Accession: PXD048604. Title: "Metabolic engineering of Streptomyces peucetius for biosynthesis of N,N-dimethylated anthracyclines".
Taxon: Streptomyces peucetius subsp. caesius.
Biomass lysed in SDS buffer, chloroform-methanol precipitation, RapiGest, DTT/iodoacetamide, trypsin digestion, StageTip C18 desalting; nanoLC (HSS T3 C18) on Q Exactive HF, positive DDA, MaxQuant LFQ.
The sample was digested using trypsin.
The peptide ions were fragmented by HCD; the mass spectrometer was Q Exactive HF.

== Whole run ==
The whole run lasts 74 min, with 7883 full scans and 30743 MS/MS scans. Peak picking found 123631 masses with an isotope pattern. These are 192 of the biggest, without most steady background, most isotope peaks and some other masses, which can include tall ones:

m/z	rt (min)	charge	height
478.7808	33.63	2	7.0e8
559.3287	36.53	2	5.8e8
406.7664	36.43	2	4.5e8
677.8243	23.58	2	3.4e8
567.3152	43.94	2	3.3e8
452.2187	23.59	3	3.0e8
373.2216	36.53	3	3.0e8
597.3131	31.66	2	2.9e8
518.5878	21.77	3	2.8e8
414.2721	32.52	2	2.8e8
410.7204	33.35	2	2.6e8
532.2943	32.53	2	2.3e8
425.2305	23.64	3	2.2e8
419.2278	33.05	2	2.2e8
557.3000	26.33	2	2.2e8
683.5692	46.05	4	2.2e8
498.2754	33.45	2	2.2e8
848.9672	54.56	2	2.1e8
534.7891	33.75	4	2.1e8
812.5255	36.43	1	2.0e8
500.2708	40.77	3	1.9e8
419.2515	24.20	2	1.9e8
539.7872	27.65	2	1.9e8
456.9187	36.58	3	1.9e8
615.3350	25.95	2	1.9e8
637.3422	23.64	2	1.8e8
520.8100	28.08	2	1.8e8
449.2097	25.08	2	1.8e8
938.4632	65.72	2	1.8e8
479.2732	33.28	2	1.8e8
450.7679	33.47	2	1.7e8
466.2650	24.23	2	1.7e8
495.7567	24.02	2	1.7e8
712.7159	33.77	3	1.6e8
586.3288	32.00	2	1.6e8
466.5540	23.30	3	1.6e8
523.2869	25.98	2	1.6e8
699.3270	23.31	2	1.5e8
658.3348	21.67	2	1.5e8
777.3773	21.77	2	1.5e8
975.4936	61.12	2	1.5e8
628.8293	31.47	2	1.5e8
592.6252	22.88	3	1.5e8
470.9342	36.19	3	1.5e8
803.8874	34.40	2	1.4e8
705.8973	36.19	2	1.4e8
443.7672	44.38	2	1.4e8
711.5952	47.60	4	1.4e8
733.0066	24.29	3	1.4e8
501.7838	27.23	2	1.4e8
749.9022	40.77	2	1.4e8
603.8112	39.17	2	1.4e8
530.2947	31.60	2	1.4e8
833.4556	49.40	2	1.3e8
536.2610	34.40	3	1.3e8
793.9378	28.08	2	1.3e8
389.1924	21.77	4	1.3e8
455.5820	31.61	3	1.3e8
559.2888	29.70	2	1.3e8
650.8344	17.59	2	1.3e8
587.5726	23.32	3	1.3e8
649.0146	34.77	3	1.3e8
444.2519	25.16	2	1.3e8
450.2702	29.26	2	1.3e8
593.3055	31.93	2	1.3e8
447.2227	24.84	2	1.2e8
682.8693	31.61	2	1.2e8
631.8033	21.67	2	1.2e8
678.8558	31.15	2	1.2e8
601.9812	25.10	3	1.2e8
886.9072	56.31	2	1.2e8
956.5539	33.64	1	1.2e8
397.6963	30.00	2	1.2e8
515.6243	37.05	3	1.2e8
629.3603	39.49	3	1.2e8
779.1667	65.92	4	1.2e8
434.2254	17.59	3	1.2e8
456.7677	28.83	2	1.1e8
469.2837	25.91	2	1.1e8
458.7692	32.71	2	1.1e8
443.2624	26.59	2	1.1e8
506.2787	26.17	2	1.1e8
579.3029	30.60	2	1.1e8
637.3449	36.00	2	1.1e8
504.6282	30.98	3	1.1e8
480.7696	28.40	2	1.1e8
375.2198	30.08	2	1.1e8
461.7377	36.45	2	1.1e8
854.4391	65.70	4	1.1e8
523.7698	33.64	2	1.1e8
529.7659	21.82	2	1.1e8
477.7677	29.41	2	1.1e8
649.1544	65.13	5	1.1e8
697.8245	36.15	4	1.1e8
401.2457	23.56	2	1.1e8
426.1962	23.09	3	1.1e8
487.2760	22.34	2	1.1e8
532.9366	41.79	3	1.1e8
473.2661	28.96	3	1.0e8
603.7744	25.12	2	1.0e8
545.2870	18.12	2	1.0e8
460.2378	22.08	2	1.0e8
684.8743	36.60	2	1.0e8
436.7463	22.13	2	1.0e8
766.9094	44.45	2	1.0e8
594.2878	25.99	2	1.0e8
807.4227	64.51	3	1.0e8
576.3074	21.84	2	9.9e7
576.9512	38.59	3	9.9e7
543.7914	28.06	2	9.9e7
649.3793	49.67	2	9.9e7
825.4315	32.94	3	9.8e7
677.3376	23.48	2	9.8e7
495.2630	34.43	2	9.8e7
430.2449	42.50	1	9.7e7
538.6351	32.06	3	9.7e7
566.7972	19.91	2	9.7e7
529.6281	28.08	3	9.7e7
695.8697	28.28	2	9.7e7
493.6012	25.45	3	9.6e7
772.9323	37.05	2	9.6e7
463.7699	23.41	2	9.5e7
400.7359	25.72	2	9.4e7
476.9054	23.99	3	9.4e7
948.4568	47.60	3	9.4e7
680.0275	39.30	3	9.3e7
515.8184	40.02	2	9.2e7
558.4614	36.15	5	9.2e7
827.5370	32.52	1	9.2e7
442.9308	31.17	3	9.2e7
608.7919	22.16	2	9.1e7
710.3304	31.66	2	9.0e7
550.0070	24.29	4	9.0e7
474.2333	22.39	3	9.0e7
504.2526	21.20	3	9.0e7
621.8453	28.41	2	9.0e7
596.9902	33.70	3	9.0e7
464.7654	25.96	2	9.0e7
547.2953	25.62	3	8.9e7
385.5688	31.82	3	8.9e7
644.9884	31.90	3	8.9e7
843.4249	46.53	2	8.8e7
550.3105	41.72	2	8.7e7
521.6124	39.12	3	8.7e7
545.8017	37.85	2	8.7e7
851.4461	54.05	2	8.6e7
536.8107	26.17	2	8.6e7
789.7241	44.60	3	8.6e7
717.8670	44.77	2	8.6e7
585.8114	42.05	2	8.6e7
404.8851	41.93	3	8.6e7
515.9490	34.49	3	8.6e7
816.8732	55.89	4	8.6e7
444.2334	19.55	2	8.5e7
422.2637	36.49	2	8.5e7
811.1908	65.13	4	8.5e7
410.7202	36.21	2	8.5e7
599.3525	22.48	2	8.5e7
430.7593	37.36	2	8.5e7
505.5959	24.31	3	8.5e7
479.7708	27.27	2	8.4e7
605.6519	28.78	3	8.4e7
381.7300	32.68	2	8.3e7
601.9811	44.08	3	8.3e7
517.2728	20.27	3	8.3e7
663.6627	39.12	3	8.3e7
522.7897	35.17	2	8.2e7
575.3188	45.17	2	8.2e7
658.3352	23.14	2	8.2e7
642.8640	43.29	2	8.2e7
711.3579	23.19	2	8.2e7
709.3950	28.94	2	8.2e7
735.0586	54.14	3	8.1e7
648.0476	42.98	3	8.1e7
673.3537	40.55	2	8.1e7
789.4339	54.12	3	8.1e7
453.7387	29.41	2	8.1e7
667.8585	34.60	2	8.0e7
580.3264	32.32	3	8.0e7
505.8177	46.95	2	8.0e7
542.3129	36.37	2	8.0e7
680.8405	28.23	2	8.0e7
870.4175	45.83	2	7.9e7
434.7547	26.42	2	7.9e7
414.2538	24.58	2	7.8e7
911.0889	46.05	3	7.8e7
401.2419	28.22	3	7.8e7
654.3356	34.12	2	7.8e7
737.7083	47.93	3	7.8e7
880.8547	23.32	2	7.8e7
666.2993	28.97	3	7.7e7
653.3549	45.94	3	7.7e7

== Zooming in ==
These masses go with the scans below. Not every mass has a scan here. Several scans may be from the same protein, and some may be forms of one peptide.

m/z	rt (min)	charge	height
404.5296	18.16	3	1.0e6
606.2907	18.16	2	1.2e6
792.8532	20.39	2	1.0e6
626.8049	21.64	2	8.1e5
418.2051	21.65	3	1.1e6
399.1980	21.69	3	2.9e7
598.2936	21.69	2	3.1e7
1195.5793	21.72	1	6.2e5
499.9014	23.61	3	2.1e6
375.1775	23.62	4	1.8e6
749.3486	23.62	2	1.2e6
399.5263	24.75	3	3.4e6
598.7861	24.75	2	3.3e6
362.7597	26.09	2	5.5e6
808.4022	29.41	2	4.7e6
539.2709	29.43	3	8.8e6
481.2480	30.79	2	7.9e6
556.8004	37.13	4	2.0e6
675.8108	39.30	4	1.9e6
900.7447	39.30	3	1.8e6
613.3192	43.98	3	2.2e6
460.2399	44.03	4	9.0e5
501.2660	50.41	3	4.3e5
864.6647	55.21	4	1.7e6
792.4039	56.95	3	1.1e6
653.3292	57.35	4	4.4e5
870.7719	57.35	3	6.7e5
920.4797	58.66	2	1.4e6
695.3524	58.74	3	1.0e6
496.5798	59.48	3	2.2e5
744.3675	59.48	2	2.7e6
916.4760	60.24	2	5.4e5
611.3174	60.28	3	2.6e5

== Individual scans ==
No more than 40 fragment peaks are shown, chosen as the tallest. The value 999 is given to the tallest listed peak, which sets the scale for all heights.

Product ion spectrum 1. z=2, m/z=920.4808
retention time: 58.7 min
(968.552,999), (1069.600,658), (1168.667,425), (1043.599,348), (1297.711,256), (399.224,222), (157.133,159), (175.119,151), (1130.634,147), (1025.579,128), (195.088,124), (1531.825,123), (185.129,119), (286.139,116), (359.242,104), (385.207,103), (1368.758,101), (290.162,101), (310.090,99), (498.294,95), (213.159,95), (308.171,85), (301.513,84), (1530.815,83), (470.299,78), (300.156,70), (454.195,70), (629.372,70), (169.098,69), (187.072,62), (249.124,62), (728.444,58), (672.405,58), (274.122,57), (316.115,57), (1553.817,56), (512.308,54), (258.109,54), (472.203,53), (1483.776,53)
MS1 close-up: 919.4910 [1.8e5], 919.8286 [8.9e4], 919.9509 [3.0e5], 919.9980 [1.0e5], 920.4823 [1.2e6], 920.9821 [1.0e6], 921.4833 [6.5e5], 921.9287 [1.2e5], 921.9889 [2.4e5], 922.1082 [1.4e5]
Annotation: {"157.133": "a2", "169.098": "int. PA", "175.119": "y1", "185.129": "b2", "187.072": "int. DA", "286.139": "int. LGD", "300.156": "int. AEV", "316.115": "int. DAE", "359.242": "y3", "385.207": "int. LAEA", "454.195": "b5-H2O", "472.203": "b5", "672.405": "y6", "968.552": "y9", "1069.600": "y10", "1168.667": "y11", "1297.711": "y12", "1368.758": "y13", "1483.776": "y14"}
First choice: ALGDDAEVTPAQLAEALR 99%

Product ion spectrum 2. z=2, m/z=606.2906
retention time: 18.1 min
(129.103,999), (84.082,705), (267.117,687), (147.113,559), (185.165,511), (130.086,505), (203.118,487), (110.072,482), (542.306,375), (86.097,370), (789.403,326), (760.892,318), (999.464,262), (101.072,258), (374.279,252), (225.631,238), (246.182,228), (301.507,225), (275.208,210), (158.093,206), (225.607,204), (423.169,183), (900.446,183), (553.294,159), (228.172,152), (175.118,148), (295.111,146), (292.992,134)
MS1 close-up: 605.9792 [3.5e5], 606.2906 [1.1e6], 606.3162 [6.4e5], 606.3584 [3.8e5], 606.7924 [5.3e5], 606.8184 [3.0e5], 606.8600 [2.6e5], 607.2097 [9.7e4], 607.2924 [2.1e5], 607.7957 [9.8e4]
Annotation: {"84.082": "immonium K-NH3", "101.072": "immonium Q", "129.103": "y1-H2O", "130.086": "y1-NH3", "147.113": "y1", "267.117": "a2", "275.208": "y2", "295.111": "b2", "374.279": "y3", "423.169": "b3", "789.403": "y7", "900.446": "y8-NH3"}
First choice: M(ox)FQNADDVKK 99%

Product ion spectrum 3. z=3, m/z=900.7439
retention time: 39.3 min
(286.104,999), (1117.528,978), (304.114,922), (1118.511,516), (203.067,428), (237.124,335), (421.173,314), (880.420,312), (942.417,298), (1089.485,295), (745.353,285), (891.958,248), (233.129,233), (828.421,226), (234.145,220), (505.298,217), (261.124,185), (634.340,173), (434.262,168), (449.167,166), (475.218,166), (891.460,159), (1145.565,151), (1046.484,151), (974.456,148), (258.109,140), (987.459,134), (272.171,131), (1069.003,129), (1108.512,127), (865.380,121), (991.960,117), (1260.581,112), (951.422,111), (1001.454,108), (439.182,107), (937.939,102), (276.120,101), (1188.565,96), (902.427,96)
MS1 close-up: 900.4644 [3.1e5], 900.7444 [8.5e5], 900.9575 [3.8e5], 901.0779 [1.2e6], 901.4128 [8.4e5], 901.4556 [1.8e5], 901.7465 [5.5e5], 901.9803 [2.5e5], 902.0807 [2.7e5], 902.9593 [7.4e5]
Annotation: {"203.067": "b2", "233.129": "int. YP-CO", "234.145": "y2", "261.124": "int. YP", "276.120": "a3", "286.104": "b3-H2O", "304.114": "b3", "434.262": "y4", "449.167": "b4-H2O", "475.218": "int. PYVD", "505.298": "y5", "634.340": "y6", "828.421": "y8", "880.420": "y16^2+", "937.939": "y17^2+", "987.459": "y18^2+", "1046.484": "y10", "1069.003": "y19^2+", "1108.512": "y20-H2O^2+", "1117.528": "y20^2+", "1145.565": "y11", "1260.581": "y12"}
First choice: SDTYPYVDVREDDVSMGHEATVSK 99%
Source protein: Fe-S cluster assembly protein SufB (sufB, A0ABY6I3C7)

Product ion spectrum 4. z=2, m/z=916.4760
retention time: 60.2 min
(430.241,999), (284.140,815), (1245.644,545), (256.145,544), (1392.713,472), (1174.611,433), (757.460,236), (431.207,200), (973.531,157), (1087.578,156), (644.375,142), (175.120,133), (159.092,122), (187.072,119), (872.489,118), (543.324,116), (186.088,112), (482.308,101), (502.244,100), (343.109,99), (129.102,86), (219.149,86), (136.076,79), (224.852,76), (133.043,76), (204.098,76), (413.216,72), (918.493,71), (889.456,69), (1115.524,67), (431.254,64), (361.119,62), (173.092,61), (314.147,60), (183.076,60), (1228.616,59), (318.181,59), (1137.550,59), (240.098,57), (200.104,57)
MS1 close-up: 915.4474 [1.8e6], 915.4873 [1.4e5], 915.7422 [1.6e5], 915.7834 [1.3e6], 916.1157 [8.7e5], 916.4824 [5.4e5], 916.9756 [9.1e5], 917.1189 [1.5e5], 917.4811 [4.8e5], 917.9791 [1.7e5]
Annotation: {"129.102": "a2", "159.092": "immonium W", "175.120": "y1", "256.145": "int. PW-CO", "284.140": "int. PW", "413.216": "y4-NH3", "430.241": "y4", "431.207": "int. PWF", "502.244": "int. PWFA", "543.324": "y5", "644.375": "y6", "757.460": "y7", "872.489": "y8", "973.531": "y9", "1087.578": "y10", "1174.611": "y11", "1228.616": "y12-NH3", "1245.644": "y12", "1392.713": "y13"}
First choice: GVPWFASNTDLTIPSAR 99%

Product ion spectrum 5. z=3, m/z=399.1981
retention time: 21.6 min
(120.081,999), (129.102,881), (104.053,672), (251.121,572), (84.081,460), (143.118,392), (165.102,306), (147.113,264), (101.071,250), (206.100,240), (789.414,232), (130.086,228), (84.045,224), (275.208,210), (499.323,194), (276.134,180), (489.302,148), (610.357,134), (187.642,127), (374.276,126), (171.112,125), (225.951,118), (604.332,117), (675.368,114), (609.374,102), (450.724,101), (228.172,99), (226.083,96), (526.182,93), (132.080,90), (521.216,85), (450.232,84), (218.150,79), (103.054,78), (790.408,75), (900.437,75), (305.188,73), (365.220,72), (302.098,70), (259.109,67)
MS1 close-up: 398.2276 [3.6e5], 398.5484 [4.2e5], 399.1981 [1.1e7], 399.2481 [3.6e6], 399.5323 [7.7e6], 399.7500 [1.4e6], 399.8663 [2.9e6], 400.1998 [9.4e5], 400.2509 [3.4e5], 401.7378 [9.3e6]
Relative to scan 2, the neutral mass is about 15.99 Da lighter. The peaks in common include scan 2's y1, y2, y3 and y7.
Annotation: {"84.045": "immonium Q-NH3", "84.081": "immonium K-NH3", "101.071": "immonium Q", "104.053": "immonium M", "120.081": "immonium F", "129.102": "y1-H2O", "130.086": "y1-NH3", "147.113": "y1", "187.642": "y3^2+", "228.172": "int. VK", "251.121": "a2", "275.208": "y2", "276.134": "int. FQ", "302.098": "int. ADD", "374.276": "y3", "450.232": "y8-H2O^2+", "450.724": "y8-NH3^2+", "489.302": "y4", "521.216": "b4", "604.332": "y5", "675.368": "y6", "789.414": "y7", "900.437": "y8-NH3"}
First choice: MFQNADDVKK 99%

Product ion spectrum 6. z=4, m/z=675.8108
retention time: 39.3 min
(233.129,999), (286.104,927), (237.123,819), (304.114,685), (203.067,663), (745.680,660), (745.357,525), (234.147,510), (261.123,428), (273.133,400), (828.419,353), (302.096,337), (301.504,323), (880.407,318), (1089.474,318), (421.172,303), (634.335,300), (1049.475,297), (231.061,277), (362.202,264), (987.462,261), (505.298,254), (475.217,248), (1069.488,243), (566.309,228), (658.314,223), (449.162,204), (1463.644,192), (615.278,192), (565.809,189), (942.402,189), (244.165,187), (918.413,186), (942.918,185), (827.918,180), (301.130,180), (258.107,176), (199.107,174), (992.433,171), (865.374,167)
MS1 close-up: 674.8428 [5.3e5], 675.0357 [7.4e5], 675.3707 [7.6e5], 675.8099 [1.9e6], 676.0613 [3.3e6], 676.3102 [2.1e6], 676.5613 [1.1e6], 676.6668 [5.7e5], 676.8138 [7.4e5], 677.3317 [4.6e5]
Same neutral mass as scan 3, at another charge and at about the same time. Shared peaks include that scan's b2, b3, y2, y5, y6, y8, y16^2+ and y18^2+.
Annotation: {"203.067": "b2", "234.147": "y2", "286.104": "b3-H2O", "304.114": "b3", "449.162": "b4-H2O", "475.217": "int. PYVD", "505.298": "y5", "634.335": "y6", "745.357": "y20^3+", "828.419": "y8", "880.407": "y16^2+", "987.462": "y18^2+", "1089.474": "b19-H2O^2+"}
First choice: SDTYPYVDVREDDVSMGHEATVSK 90%
Source protein: Fe-S cluster assembly protein SufB (sufB, A0ABY6I3C7)

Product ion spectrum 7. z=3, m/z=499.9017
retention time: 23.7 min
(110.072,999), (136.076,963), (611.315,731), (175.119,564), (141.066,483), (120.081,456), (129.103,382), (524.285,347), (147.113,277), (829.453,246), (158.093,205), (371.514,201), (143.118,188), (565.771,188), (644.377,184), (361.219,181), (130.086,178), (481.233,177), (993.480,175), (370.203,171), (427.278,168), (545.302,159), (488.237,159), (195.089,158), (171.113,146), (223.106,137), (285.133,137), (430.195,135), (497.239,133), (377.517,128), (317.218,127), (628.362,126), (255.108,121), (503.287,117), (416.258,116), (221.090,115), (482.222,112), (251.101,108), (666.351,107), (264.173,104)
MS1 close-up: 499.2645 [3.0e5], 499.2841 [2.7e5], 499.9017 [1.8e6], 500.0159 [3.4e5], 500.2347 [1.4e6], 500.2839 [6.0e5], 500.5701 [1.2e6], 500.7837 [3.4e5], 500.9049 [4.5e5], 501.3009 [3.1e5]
Annotation: {"110.072": "immonium H", "120.081": "immonium F", "136.076": "immonium Y", "158.093": "y1-NH3", "175.119": "y1", "195.089": "int. HG", "221.090": "b2", "223.106": "int. SY-CO", "251.101": "int. SY", "285.133": "int. FH", "361.219": "y3", "377.517": "y10^3+", "488.237": "y9-H2O^2+", "497.239": "y9^2+", "524.285": "y4", "565.771": "y10^2+", "611.315": "y5", "993.480": "y9"}
First choice: YGFHGTSHSYVSR 99%

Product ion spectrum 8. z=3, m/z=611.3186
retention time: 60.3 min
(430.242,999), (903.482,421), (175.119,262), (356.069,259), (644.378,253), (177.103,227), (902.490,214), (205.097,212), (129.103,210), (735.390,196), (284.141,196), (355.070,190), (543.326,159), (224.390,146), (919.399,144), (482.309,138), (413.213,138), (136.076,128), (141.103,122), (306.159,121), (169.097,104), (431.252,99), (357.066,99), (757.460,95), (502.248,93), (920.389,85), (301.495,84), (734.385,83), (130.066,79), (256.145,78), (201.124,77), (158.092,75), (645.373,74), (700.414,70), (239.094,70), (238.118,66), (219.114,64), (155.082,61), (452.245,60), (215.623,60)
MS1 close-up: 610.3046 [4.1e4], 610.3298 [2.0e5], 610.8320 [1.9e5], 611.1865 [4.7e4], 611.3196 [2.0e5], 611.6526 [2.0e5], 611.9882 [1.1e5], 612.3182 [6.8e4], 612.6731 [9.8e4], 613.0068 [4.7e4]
Same neutral mass as scan 4, at another charge and at about the same time. Shared peaks include that scan's y1, y4, y5, y6 and y7.
Annotation: {"129.103": "a2", "158.092": "y1-NH3", "175.119": "y1", "215.623": "y4^2+", "413.213": "y4-NH3", "430.242": "y4", "502.248": "int. PWFA", "543.326": "y5", "644.378": "y6", "757.460": "y7"}
First choice: GVPWFASNTDLTIPSAR 90%

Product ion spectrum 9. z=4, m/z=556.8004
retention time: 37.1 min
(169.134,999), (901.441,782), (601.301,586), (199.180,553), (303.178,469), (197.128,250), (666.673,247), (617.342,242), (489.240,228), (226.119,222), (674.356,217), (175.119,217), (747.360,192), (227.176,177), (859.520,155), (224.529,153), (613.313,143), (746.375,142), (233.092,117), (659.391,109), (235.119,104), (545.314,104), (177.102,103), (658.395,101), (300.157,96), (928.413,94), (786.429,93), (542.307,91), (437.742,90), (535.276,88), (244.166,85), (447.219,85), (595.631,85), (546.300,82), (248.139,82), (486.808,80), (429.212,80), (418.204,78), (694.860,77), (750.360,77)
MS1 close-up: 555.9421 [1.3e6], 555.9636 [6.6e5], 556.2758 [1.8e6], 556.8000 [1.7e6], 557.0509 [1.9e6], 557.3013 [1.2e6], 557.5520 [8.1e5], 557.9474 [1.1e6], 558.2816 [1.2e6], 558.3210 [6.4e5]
Annotation: {"175.119": "y1", "418.204": "y4", "489.240": "y5", "542.307": "b6"}
First choice: VASARGLVAEVEVLPM(ox)PAAGDR 40%

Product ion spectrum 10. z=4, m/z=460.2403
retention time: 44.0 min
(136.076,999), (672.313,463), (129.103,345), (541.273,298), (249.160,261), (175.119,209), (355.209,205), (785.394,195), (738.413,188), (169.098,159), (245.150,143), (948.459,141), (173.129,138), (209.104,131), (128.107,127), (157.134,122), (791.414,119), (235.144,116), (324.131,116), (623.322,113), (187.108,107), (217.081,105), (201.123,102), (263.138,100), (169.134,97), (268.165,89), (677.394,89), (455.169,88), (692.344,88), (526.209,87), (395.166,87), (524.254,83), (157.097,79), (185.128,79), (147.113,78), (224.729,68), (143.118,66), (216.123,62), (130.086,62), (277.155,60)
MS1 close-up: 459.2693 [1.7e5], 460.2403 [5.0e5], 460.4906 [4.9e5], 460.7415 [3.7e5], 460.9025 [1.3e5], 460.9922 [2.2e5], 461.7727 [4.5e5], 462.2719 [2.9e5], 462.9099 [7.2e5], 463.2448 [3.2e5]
Annotation: {"129.103": "y1-H2O", "130.086": "y1-NH3", "136.076": "immonium Y", "147.113": "y1", "169.098": "int. PA", "173.129": "a2", "201.123": "b2", "209.104": "int. HA", "235.144": "int. VY-CO", "249.160": "int. YL-CO", "263.138": "int. VY", "268.165": "int. PAV", "277.155": "int. YL", "324.131": "int. GEH", "355.209": "y3", "395.166": "int. GEHA", "455.169": "int. MGEH", "524.254": "int. TMKY", "541.273": "y5", "623.322": "b5", "672.313": "y6", "785.394": "y7", "791.414": "b7", "948.459": "y8"}
First choice: VTMKYPAVYLMGEHAK 99%
Source protein: Fe-S cluster assembly protein SufB (sufB, A0ABY6I3C7)

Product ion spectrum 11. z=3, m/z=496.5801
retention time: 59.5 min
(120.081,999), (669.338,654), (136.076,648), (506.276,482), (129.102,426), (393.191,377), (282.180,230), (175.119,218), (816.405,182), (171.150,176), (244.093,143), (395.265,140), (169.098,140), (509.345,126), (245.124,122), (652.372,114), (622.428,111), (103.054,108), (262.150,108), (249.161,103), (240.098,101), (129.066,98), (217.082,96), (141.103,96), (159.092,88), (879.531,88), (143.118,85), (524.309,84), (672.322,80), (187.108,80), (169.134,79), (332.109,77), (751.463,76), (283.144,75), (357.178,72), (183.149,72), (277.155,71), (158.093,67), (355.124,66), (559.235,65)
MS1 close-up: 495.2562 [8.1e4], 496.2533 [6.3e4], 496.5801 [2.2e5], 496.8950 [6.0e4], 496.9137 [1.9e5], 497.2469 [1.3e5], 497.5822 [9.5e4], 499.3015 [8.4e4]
Annotation: {"120.081": "immonium F", "136.076": "immonium Y", "158.093": "y1-NH3", "169.098": "b2-H2O", "175.119": "y1", "187.108": "b2", "217.082": "int. SE", "244.093": "int. DQ", "245.124": "y2-NH3", "249.161": "int. YL-CO", "262.150": "y2", "277.155": "int. YL", "332.109": "int. SED", "357.178": "int. DQL", "393.191": "y3", "506.276": "y4", "559.235": "b5", "669.338": "y5", "672.322": "b6", "816.405": "y6"}
First choice: VSEDQLFYLMSR 99%
Source protein: Fe-S cluster assembly protein SufB (sufB, A0ABY6I3C7)

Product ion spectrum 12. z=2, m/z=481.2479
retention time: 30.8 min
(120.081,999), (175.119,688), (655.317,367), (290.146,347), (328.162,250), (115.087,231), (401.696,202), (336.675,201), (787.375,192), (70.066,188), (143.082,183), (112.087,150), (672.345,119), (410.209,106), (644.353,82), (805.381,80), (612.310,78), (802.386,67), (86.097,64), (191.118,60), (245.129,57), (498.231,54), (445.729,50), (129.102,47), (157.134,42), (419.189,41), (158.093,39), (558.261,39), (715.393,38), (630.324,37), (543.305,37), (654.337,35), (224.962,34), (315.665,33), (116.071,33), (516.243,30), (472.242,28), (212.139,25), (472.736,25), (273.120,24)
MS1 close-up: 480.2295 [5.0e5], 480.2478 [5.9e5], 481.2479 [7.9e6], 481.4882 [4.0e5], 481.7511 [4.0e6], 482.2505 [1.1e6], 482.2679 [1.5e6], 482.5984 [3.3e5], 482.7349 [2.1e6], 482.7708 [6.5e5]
Annotation: {"70.066": "immonium P", "112.087": "immonium R-NH3", "115.087": "a2", "120.081": "immonium F", "143.082": "b2", "158.093": "y1-NH3", "175.119": "y1", "245.129": "int. FP", "273.120": "y2-NH3", "328.162": "b6-NH3^2+", "336.675": "b6^2+", "401.696": "y6-NH3^2+", "410.209": "y6^2+", "419.189": "y3", "445.729": "y7^2+", "472.242": "parent-H2O^2+", "472.736": "parent-NH3^2+", "498.231": "int. PRED", "543.305": "b5", "558.261": "y4-NH3", "644.353": "a6", "654.337": "b6-H2O", "655.317": "b6-NH3", "672.345": "b6", "787.375": "b7", "802.386": "y6-NH3"}
First choice: AAFPREDR 99%

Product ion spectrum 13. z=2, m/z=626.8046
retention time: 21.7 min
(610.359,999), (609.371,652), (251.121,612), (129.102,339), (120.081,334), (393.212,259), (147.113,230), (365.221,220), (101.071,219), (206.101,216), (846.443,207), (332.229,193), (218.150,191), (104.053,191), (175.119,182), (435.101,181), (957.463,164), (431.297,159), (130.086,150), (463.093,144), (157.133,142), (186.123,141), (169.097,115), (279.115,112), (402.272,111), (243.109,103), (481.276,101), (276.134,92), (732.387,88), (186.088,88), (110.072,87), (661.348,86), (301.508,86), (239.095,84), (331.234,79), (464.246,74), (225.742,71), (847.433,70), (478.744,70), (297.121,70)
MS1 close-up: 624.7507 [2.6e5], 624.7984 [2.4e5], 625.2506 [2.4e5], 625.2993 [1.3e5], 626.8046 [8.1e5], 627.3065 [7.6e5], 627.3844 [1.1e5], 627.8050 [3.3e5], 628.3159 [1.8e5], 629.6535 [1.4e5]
Compared with scan 5, this peptide measures about 57.02 Da heavier. Recurring here: scan 5's y1. Moved by the same mass: that scan's y2 to 332.229, y3 to 431.297, y5 to 661.348, y6 to 732.387.
Annotation: {"101.071": "immonium Q", "104.053": "immonium M", "120.081": "immonium F", "129.102": "y1-H2O", "130.086": "y1-NH3", "147.113": "y1", "251.121": "a2", "279.115": "b2", "332.229": "y2", "431.297": "y3", "478.744": "y8-H2O^2+", "661.348": "y5", "732.387": "y6", "957.463": "y8-NH3"}
First choice: MFQNADDVK(cam)K 90%

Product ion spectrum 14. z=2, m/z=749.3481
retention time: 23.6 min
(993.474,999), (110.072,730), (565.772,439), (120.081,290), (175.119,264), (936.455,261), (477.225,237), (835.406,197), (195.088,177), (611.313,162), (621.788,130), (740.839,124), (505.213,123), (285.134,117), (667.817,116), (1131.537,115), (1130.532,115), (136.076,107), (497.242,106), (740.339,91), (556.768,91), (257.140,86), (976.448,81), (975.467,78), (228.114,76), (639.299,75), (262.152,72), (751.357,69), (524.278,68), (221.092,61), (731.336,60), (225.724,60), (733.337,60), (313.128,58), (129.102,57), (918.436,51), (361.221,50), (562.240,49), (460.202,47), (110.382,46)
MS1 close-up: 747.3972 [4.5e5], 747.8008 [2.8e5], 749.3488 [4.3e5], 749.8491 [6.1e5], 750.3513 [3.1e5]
Same neutral mass as scan 7, at another charge and at about the same time. Shared peaks include scan 7's b2, y1, y3, y4, y5, y9, y9^2+ and y10^2+.
Annotation: {"110.072": "immonium H", "120.081": "immonium F", "136.076": "immonium Y", "175.119": "y1", "195.088": "int. HG", "221.092": "b2", "257.140": "int. FH-CO", "262.152": "y2", "285.134": "int. FH", "361.221": "y3", "497.242": "y9^2+", "524.278": "y4", "556.768": "y10-H2O^2+", "562.240": "b5", "565.772": "y10^2+", "611.313": "y5", "639.299": "y11^2+", "667.817": "y12^2+", "740.339": "parent-H2O^2+", "740.839": "parent-NH3^2+", "835.406": "y7", "918.436": "y8-H2O", "936.455": "y8", "975.467": "y9-H2O", "976.448": "y9-NH3", "993.474": "y9", "1130.532": "y10", "1131.537": "y10 13C"}
First choice: YGFHGTSHSYVSR 99%

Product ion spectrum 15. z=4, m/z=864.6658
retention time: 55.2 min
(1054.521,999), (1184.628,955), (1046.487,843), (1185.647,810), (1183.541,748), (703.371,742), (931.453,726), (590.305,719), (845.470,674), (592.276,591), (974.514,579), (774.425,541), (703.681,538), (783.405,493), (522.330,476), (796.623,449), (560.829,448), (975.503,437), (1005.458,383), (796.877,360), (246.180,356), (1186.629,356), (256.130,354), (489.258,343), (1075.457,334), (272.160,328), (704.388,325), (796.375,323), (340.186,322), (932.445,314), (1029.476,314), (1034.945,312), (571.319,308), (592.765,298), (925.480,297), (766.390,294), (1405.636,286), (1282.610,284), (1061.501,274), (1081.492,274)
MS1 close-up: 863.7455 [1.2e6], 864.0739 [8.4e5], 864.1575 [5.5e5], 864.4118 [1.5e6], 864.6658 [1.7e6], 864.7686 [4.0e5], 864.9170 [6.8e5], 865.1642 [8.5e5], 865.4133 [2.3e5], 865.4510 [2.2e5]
Annotation: {"256.130": "int. PAS", "272.160": "b3", "592.276": "y9^2+", "796.375": "y27^4+", "796.623": "y27^4+ 13C", "796.877": "y27^4+ 13C2", "931.453": "y7", "1005.458": "y25^3+", "1029.476": "y8-NH3", "1046.487": "y8", "1054.521": "y17^2+", "1061.501": "y27^3+", "1183.541": "y9", "1282.610": "y10"}
First choice: SALPASC(cam)ASWTVDPDRC(cam)ALLVHDMQNHFVR selected as M+2 60%

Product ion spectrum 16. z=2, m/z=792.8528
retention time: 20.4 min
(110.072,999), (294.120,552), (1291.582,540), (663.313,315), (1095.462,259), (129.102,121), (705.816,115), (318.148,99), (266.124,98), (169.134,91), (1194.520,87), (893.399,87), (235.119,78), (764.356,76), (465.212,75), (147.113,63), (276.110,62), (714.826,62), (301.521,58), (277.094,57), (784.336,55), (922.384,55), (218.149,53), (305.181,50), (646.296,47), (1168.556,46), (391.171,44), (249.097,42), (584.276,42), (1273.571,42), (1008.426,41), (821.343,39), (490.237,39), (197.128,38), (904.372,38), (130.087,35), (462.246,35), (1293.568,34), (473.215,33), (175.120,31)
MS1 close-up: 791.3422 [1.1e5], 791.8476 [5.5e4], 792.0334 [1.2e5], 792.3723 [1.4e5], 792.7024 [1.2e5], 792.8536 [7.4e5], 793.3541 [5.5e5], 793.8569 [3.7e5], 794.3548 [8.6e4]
Annotation: {"110.072": "immonium H", "129.102": "y1-H2O", "130.087": "y1-NH3", "147.113": "y1", "169.134": "int. PV-CO", "197.128": "int. PV", "218.149": "y2", "235.119": "int. HP", "266.124": "a2", "276.110": "b2-H2O", "277.094": "b2-NH3", "294.120": "b2", "305.181": "y3", "391.171": "b3", "462.246": "a4", "465.212": "y4", "473.215": "b4-NH3", "490.237": "b4", "646.296": "y12^2+", "663.313": "y6", "705.816": "y13-H2O^2+", "714.826": "y13^2+", "764.356": "y7", "784.336": "parent-NH3^2+", "821.343": "b7", "893.399": "y8", "904.372": "b8-H2O", "922.384": "b8", "1008.426": "y9", "1095.462": "y10", "1194.520": "y11", "1273.571": "y12-H2O", "1291.582": "y12"}
First choice: (ac)-NHPVSDETPTC(cam)SAK 99%

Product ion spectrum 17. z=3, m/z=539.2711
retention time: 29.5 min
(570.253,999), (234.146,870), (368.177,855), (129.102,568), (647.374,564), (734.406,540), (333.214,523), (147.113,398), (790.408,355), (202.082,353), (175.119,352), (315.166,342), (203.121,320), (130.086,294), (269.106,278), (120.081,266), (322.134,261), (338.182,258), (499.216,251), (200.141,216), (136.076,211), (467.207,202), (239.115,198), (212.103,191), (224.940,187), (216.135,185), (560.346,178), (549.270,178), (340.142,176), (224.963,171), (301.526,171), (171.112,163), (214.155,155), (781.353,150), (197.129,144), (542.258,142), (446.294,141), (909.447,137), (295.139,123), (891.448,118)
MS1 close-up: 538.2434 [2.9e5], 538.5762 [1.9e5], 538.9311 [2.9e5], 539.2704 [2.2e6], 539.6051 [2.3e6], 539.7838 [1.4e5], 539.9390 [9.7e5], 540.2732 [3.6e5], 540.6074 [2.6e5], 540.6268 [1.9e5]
Annotation: {"129.102": "y1-H2O", "130.086": "y1-NH3", "147.113": "y1", "202.082": "int. SN", "203.121": "a2", "212.103": "int. PN", "216.135": "y2-H2O", "234.146": "y2", "269.106": "int. HM", "315.166": "int. SNI", "333.214": "y3", "340.142": "int. HMA", "368.177": "b3", "446.294": "y4", "499.216": "b4", "542.258": "a5", "560.346": "y5", "570.253": "b5", "647.374": "y6", "734.406": "y7", "781.353": "b7"}
First choice: MVHMAPNTSSNIVSK 99%
Source protein: Fe-S cluster assembly protein SufB (sufB, A0ABY6I3C7)

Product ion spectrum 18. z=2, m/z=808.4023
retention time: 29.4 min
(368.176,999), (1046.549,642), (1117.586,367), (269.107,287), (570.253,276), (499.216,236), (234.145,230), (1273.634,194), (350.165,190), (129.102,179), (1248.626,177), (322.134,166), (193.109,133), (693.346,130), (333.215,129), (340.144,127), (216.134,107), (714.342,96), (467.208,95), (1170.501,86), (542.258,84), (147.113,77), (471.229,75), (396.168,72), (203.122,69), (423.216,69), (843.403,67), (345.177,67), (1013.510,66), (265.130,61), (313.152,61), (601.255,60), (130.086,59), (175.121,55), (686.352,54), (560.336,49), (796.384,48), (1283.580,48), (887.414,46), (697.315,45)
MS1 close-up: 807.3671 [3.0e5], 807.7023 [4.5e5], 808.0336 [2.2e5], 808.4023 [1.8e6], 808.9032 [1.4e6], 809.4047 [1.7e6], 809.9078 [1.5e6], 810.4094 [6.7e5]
The same neutral mass as scan 17, at another charge and at about the same time. Recurring here: scan 17's b3, b4, b5, y1, y2, y3 and y5.
Annotation: {"129.102": "y1-H2O", "130.086": "y1-NH3", "147.113": "y1", "203.122": "a2", "216.134": "y2-H2O", "234.145": "y2", "269.107": "int. HM", "313.152": "int. PNT", "333.215": "y3", "340.144": "int. HMA", "350.165": "b3-H2O", "368.176": "b3", "499.216": "b4", "542.258": "a5", "560.336": "y5", "570.253": "b5", "601.255": "int. PNTSSN", "693.346": "y13^2+", "1046.549": "y10", "1117.586": "y11", "1170.501": "b11", "1248.626": "y12", "1283.580": "b12"}
First choice: MVHMAPNTSSNIVSK 99%
Source protein: Fe-S cluster assembly protein SufB (sufB, A0ABY6I3C7)

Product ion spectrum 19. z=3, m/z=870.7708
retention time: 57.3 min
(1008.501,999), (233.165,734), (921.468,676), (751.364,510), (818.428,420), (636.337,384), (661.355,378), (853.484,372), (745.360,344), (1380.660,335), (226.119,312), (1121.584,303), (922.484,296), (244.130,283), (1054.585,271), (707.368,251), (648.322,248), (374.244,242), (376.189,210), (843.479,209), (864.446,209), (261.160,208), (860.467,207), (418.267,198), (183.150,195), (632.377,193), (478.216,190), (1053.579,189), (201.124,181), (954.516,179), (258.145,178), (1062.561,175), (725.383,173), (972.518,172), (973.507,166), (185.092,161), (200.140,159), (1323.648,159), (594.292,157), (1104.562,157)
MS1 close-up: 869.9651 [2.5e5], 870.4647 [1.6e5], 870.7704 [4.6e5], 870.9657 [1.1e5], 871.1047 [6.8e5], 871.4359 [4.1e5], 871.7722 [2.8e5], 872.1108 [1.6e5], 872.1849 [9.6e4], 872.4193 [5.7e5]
Annotation: {"185.092": "int. PS", "201.124": "int. LS", "233.165": "a2", "244.130": "b4-NH3^2+", "258.145": "int. LSG", "261.160": "b2", "374.244": "y3", "376.189": "b3", "632.377": "b5", "636.337": "y5", "745.360": "b13^2+", "751.364": "y6", "860.467": "b7", "864.446": "y7", "921.468": "y8", "1008.501": "y9", "1104.562": "y10-NH3", "1121.584": "y10", "1323.648": "y12", "1380.660": "y13"}
First choice: LFDKKPMPSWGSDLSGIDFDNIK 99%
Source protein: Fe-S cluster assembly protein SufB (sufB, A0ABY6I3C7)

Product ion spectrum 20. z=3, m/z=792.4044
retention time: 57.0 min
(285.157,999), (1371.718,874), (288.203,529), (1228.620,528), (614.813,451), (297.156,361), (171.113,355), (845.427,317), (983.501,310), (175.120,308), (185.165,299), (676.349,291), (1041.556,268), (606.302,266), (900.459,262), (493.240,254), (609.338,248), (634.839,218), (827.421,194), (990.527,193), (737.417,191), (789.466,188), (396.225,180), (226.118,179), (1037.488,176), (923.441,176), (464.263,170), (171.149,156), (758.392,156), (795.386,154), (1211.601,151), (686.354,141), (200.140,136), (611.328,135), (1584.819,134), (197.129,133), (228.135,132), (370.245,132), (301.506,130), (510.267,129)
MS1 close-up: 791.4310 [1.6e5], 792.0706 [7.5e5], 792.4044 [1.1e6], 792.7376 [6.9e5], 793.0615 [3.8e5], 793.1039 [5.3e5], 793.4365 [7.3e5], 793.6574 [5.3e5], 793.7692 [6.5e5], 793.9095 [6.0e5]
Annotation: {"737.417": "y6", "795.386": "b6", "923.441": "b7", "1037.488": "b8"}
First choice: C(cam)RYTTIQNWSNNVYNLVTK selected as M+1 55%
Source protein: Fe-S cluster assembly protein SufB (sufB, A0ABY6I3C7), if the peptide is right

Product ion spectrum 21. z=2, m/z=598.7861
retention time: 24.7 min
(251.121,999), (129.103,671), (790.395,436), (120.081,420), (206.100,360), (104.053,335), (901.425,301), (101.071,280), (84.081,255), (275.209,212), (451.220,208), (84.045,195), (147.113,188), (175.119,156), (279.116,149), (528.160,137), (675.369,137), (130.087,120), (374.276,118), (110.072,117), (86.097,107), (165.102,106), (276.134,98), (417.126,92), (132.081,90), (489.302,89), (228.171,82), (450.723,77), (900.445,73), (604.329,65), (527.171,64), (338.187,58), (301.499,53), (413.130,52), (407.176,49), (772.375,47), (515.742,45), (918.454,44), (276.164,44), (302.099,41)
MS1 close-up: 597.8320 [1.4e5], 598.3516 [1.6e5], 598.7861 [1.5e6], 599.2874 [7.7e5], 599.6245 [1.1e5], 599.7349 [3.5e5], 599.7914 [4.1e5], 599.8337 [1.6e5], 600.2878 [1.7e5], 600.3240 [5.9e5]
Against scan 5, this peptide measures about 0.99 Da heavier. The peaks in common include scan 5's y1, y2, y3, y4, y5 and y6. Shifted by that mass: that scan's y7 to 790.395.
Annotation: {"84.045": "immonium Q-NH3", "84.081": "immonium K-NH3", "101.071": "immonium Q", "104.053": "immonium M", "120.081": "immonium F", "129.103": "y1-H2O", "130.087": "y1-NH3", "147.113": "y1", "228.171": "int. VK", "251.121": "a2", "275.209": "y2", "276.134": "int. FQ", "279.116": "b2", "302.099": "int. N(deam)AD", "338.187": "y6^2+", "374.276": "y3", "407.176": "b3", "417.126": "int. N(deam)ADD", "450.723": "y8-H2O^2+", "451.220": "y8-NH3^2+", "489.302": "y4", "604.329": "y5", "675.369": "y6", "790.395": "y7", "900.445": "y8-H2O", "901.425": "y8-NH3", "918.454": "y8"}
First choice: MFQN(deam)ADDVKK 99%

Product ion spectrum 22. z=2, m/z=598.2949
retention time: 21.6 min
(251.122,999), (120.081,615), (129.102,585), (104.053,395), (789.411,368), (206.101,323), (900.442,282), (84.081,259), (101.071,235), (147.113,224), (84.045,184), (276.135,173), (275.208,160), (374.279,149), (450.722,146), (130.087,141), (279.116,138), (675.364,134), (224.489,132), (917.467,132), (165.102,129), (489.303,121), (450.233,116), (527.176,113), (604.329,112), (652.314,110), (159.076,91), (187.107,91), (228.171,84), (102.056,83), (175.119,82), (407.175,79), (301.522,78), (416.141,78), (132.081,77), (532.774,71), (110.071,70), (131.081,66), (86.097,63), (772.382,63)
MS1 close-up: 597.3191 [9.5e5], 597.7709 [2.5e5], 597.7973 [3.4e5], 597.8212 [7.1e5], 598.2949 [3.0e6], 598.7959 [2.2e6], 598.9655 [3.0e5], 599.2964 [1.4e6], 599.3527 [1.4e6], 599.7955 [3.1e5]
Same neutral mass as scan 5, in a different charge state and at about the same time. Shared peaks include scan 5's y1, y2, y3, y4, y5, y6 and y7.
Annotation: {"84.045": "immonium Q-NH3", "84.081": "immonium K-NH3", "101.071": "immonium Q", "104.053": "immonium M", "120.081": "immonium F", "129.102": "y1-H2O", "130.087": "y1-NH3", "147.113": "y1", "228.171": "int. VK", "251.122": "a2", "275.208": "y2", "276.135": "int. FQ", "279.116": "b2", "374.279": "y3", "407.175": "b3", "416.141": "int. NADD", "450.233": "y8-H2O^2+", "450.722": "y8-NH3^2+", "489.303": "y4", "532.774": "y9^2+", "604.329": "y5", "675.364": "y6", "772.382": "y7-NH3", "789.411": "y7", "900.442": "y8-NH3", "917.467": "y8"}
First choice: MFQNADDVKK 99%

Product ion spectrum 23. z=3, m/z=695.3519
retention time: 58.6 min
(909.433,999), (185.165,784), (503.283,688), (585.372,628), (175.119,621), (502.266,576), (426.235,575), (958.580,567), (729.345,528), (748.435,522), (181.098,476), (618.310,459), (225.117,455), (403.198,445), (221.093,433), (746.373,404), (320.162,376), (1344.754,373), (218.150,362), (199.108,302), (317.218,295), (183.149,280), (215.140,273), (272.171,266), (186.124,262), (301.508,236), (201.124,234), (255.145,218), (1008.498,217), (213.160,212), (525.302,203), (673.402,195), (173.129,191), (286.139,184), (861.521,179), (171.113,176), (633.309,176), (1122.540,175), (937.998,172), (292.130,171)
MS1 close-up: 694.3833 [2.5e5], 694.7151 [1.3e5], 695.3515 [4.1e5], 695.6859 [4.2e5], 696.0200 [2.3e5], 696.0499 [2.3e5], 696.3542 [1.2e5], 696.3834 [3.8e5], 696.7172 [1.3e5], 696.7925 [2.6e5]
Annotation: no ion series assigned
First choice: unassigned

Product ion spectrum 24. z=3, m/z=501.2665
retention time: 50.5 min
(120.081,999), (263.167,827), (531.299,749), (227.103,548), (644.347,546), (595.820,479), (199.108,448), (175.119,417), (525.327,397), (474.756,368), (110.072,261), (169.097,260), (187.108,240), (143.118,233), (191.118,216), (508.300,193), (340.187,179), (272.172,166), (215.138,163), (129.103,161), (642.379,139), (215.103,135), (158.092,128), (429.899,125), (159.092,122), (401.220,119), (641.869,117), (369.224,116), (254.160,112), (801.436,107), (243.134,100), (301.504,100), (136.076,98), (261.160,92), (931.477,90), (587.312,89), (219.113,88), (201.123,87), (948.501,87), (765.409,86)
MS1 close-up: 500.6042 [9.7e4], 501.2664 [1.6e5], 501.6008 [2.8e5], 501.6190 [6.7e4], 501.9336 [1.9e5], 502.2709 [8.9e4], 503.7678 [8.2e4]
Annotation: {"120.081": "immonium F", "158.092": "y1-NH3", "175.119": "y1", "187.108": "a2", "199.108": "int. PE-CO", "215.103": "b2", "215.138": "int. EL-CO", "227.103": "int. PE", "243.134": "int. EL", "254.160": "y2-H2O", "261.160": "int. LF", "263.167": "y4^2+", "272.172": "y2", "340.187": "int. PEL", "401.220": "y6^2+", "429.899": "y10^3+", "474.756": "y7^2+", "508.300": "y4-NH3", "525.327": "y4", "531.299": "y8^2+", "587.312": "y9-NH3^2+", "595.820": "y9^2+", "644.347": "y10^2+", "801.436": "y6", "931.477": "y7-NH3", "948.501": "y7"}
First choice: VDPELFFEPRPR 99%

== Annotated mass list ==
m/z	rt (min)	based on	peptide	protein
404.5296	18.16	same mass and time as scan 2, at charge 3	M(ox)FQNADDVKK	-
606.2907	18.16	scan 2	M(ox)FQNADDVKK	-
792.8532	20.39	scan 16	(ac)-NHPVSDETPTC(cam)SAK	-
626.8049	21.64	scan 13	MFQNADDVK(cam)K	-
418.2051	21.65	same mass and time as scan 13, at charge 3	MFQNADDVK(cam)K	-
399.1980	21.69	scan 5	MFQNADDVKK	-
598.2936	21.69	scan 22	MFQNADDVKK	-
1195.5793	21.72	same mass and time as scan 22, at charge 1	MFQNADDVKK	-
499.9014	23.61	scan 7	YGFHGTSHSYVSR	-
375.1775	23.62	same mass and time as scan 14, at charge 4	YGFHGTSHSYVSR	-
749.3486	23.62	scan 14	YGFHGTSHSYVSR	-
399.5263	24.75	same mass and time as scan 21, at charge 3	MFQN(deam)ADDVKK	-
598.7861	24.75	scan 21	MFQN(deam)ADDVKK	-
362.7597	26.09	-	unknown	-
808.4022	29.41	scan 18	MVHMAPNTSSNIVSK	sufB
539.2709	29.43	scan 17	MVHMAPNTSSNIVSK	sufB
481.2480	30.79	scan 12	AAFPREDR	-
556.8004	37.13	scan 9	VASARGLVAEVEVLPM(ox)PAAGDR (only a guess)	-
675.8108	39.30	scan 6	SDTYPYVDVREDDVSMGHEATVSK	sufB
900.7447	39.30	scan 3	SDTYPYVDVREDDVSMGHEATVSK	sufB
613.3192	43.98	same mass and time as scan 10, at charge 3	VTMKYPAVYLMGEHAK	sufB
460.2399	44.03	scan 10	VTMKYPAVYLMGEHAK	sufB
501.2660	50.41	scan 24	VDPELFFEPRPR	-
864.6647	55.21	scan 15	SALPASC(cam)ASWTVDPDRC(cam)ALLVHDMQNHFVR selected as M+2 (uncertain)	-
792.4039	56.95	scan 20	C(cam)RYTTIQNWSNNVYNLVTK selected as M+1 (uncertain)	sufB, if the peptide is right
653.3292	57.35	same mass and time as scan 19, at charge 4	LFDKKPMPSWGSDLSGIDFDNIK	sufB
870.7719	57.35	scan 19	LFDKKPMPSWGSDLSGIDFDNIK	sufB
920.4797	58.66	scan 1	ALGDDAEVTPAQLAEALR	-
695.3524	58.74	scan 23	unknown	-
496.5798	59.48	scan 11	VSEDQLFYLMSR	sufB
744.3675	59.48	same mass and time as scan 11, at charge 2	VSEDQLFYLMSR	sufB
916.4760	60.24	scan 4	GVPWFASNTDLTIPSAR	-
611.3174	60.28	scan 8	GVPWFASNTDLTIPSAR	-

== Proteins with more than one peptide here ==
- Scans 3, 6, 10, 11, 17, 18 and 19: 5 peptides of Fe-S cluster assembly protein SufB (sufB, A0ABY6I3C7). These scans cover residues 64-86, 303-318, 339-353 and 394-429 of its 473 residues. Scan 20 may belong here too.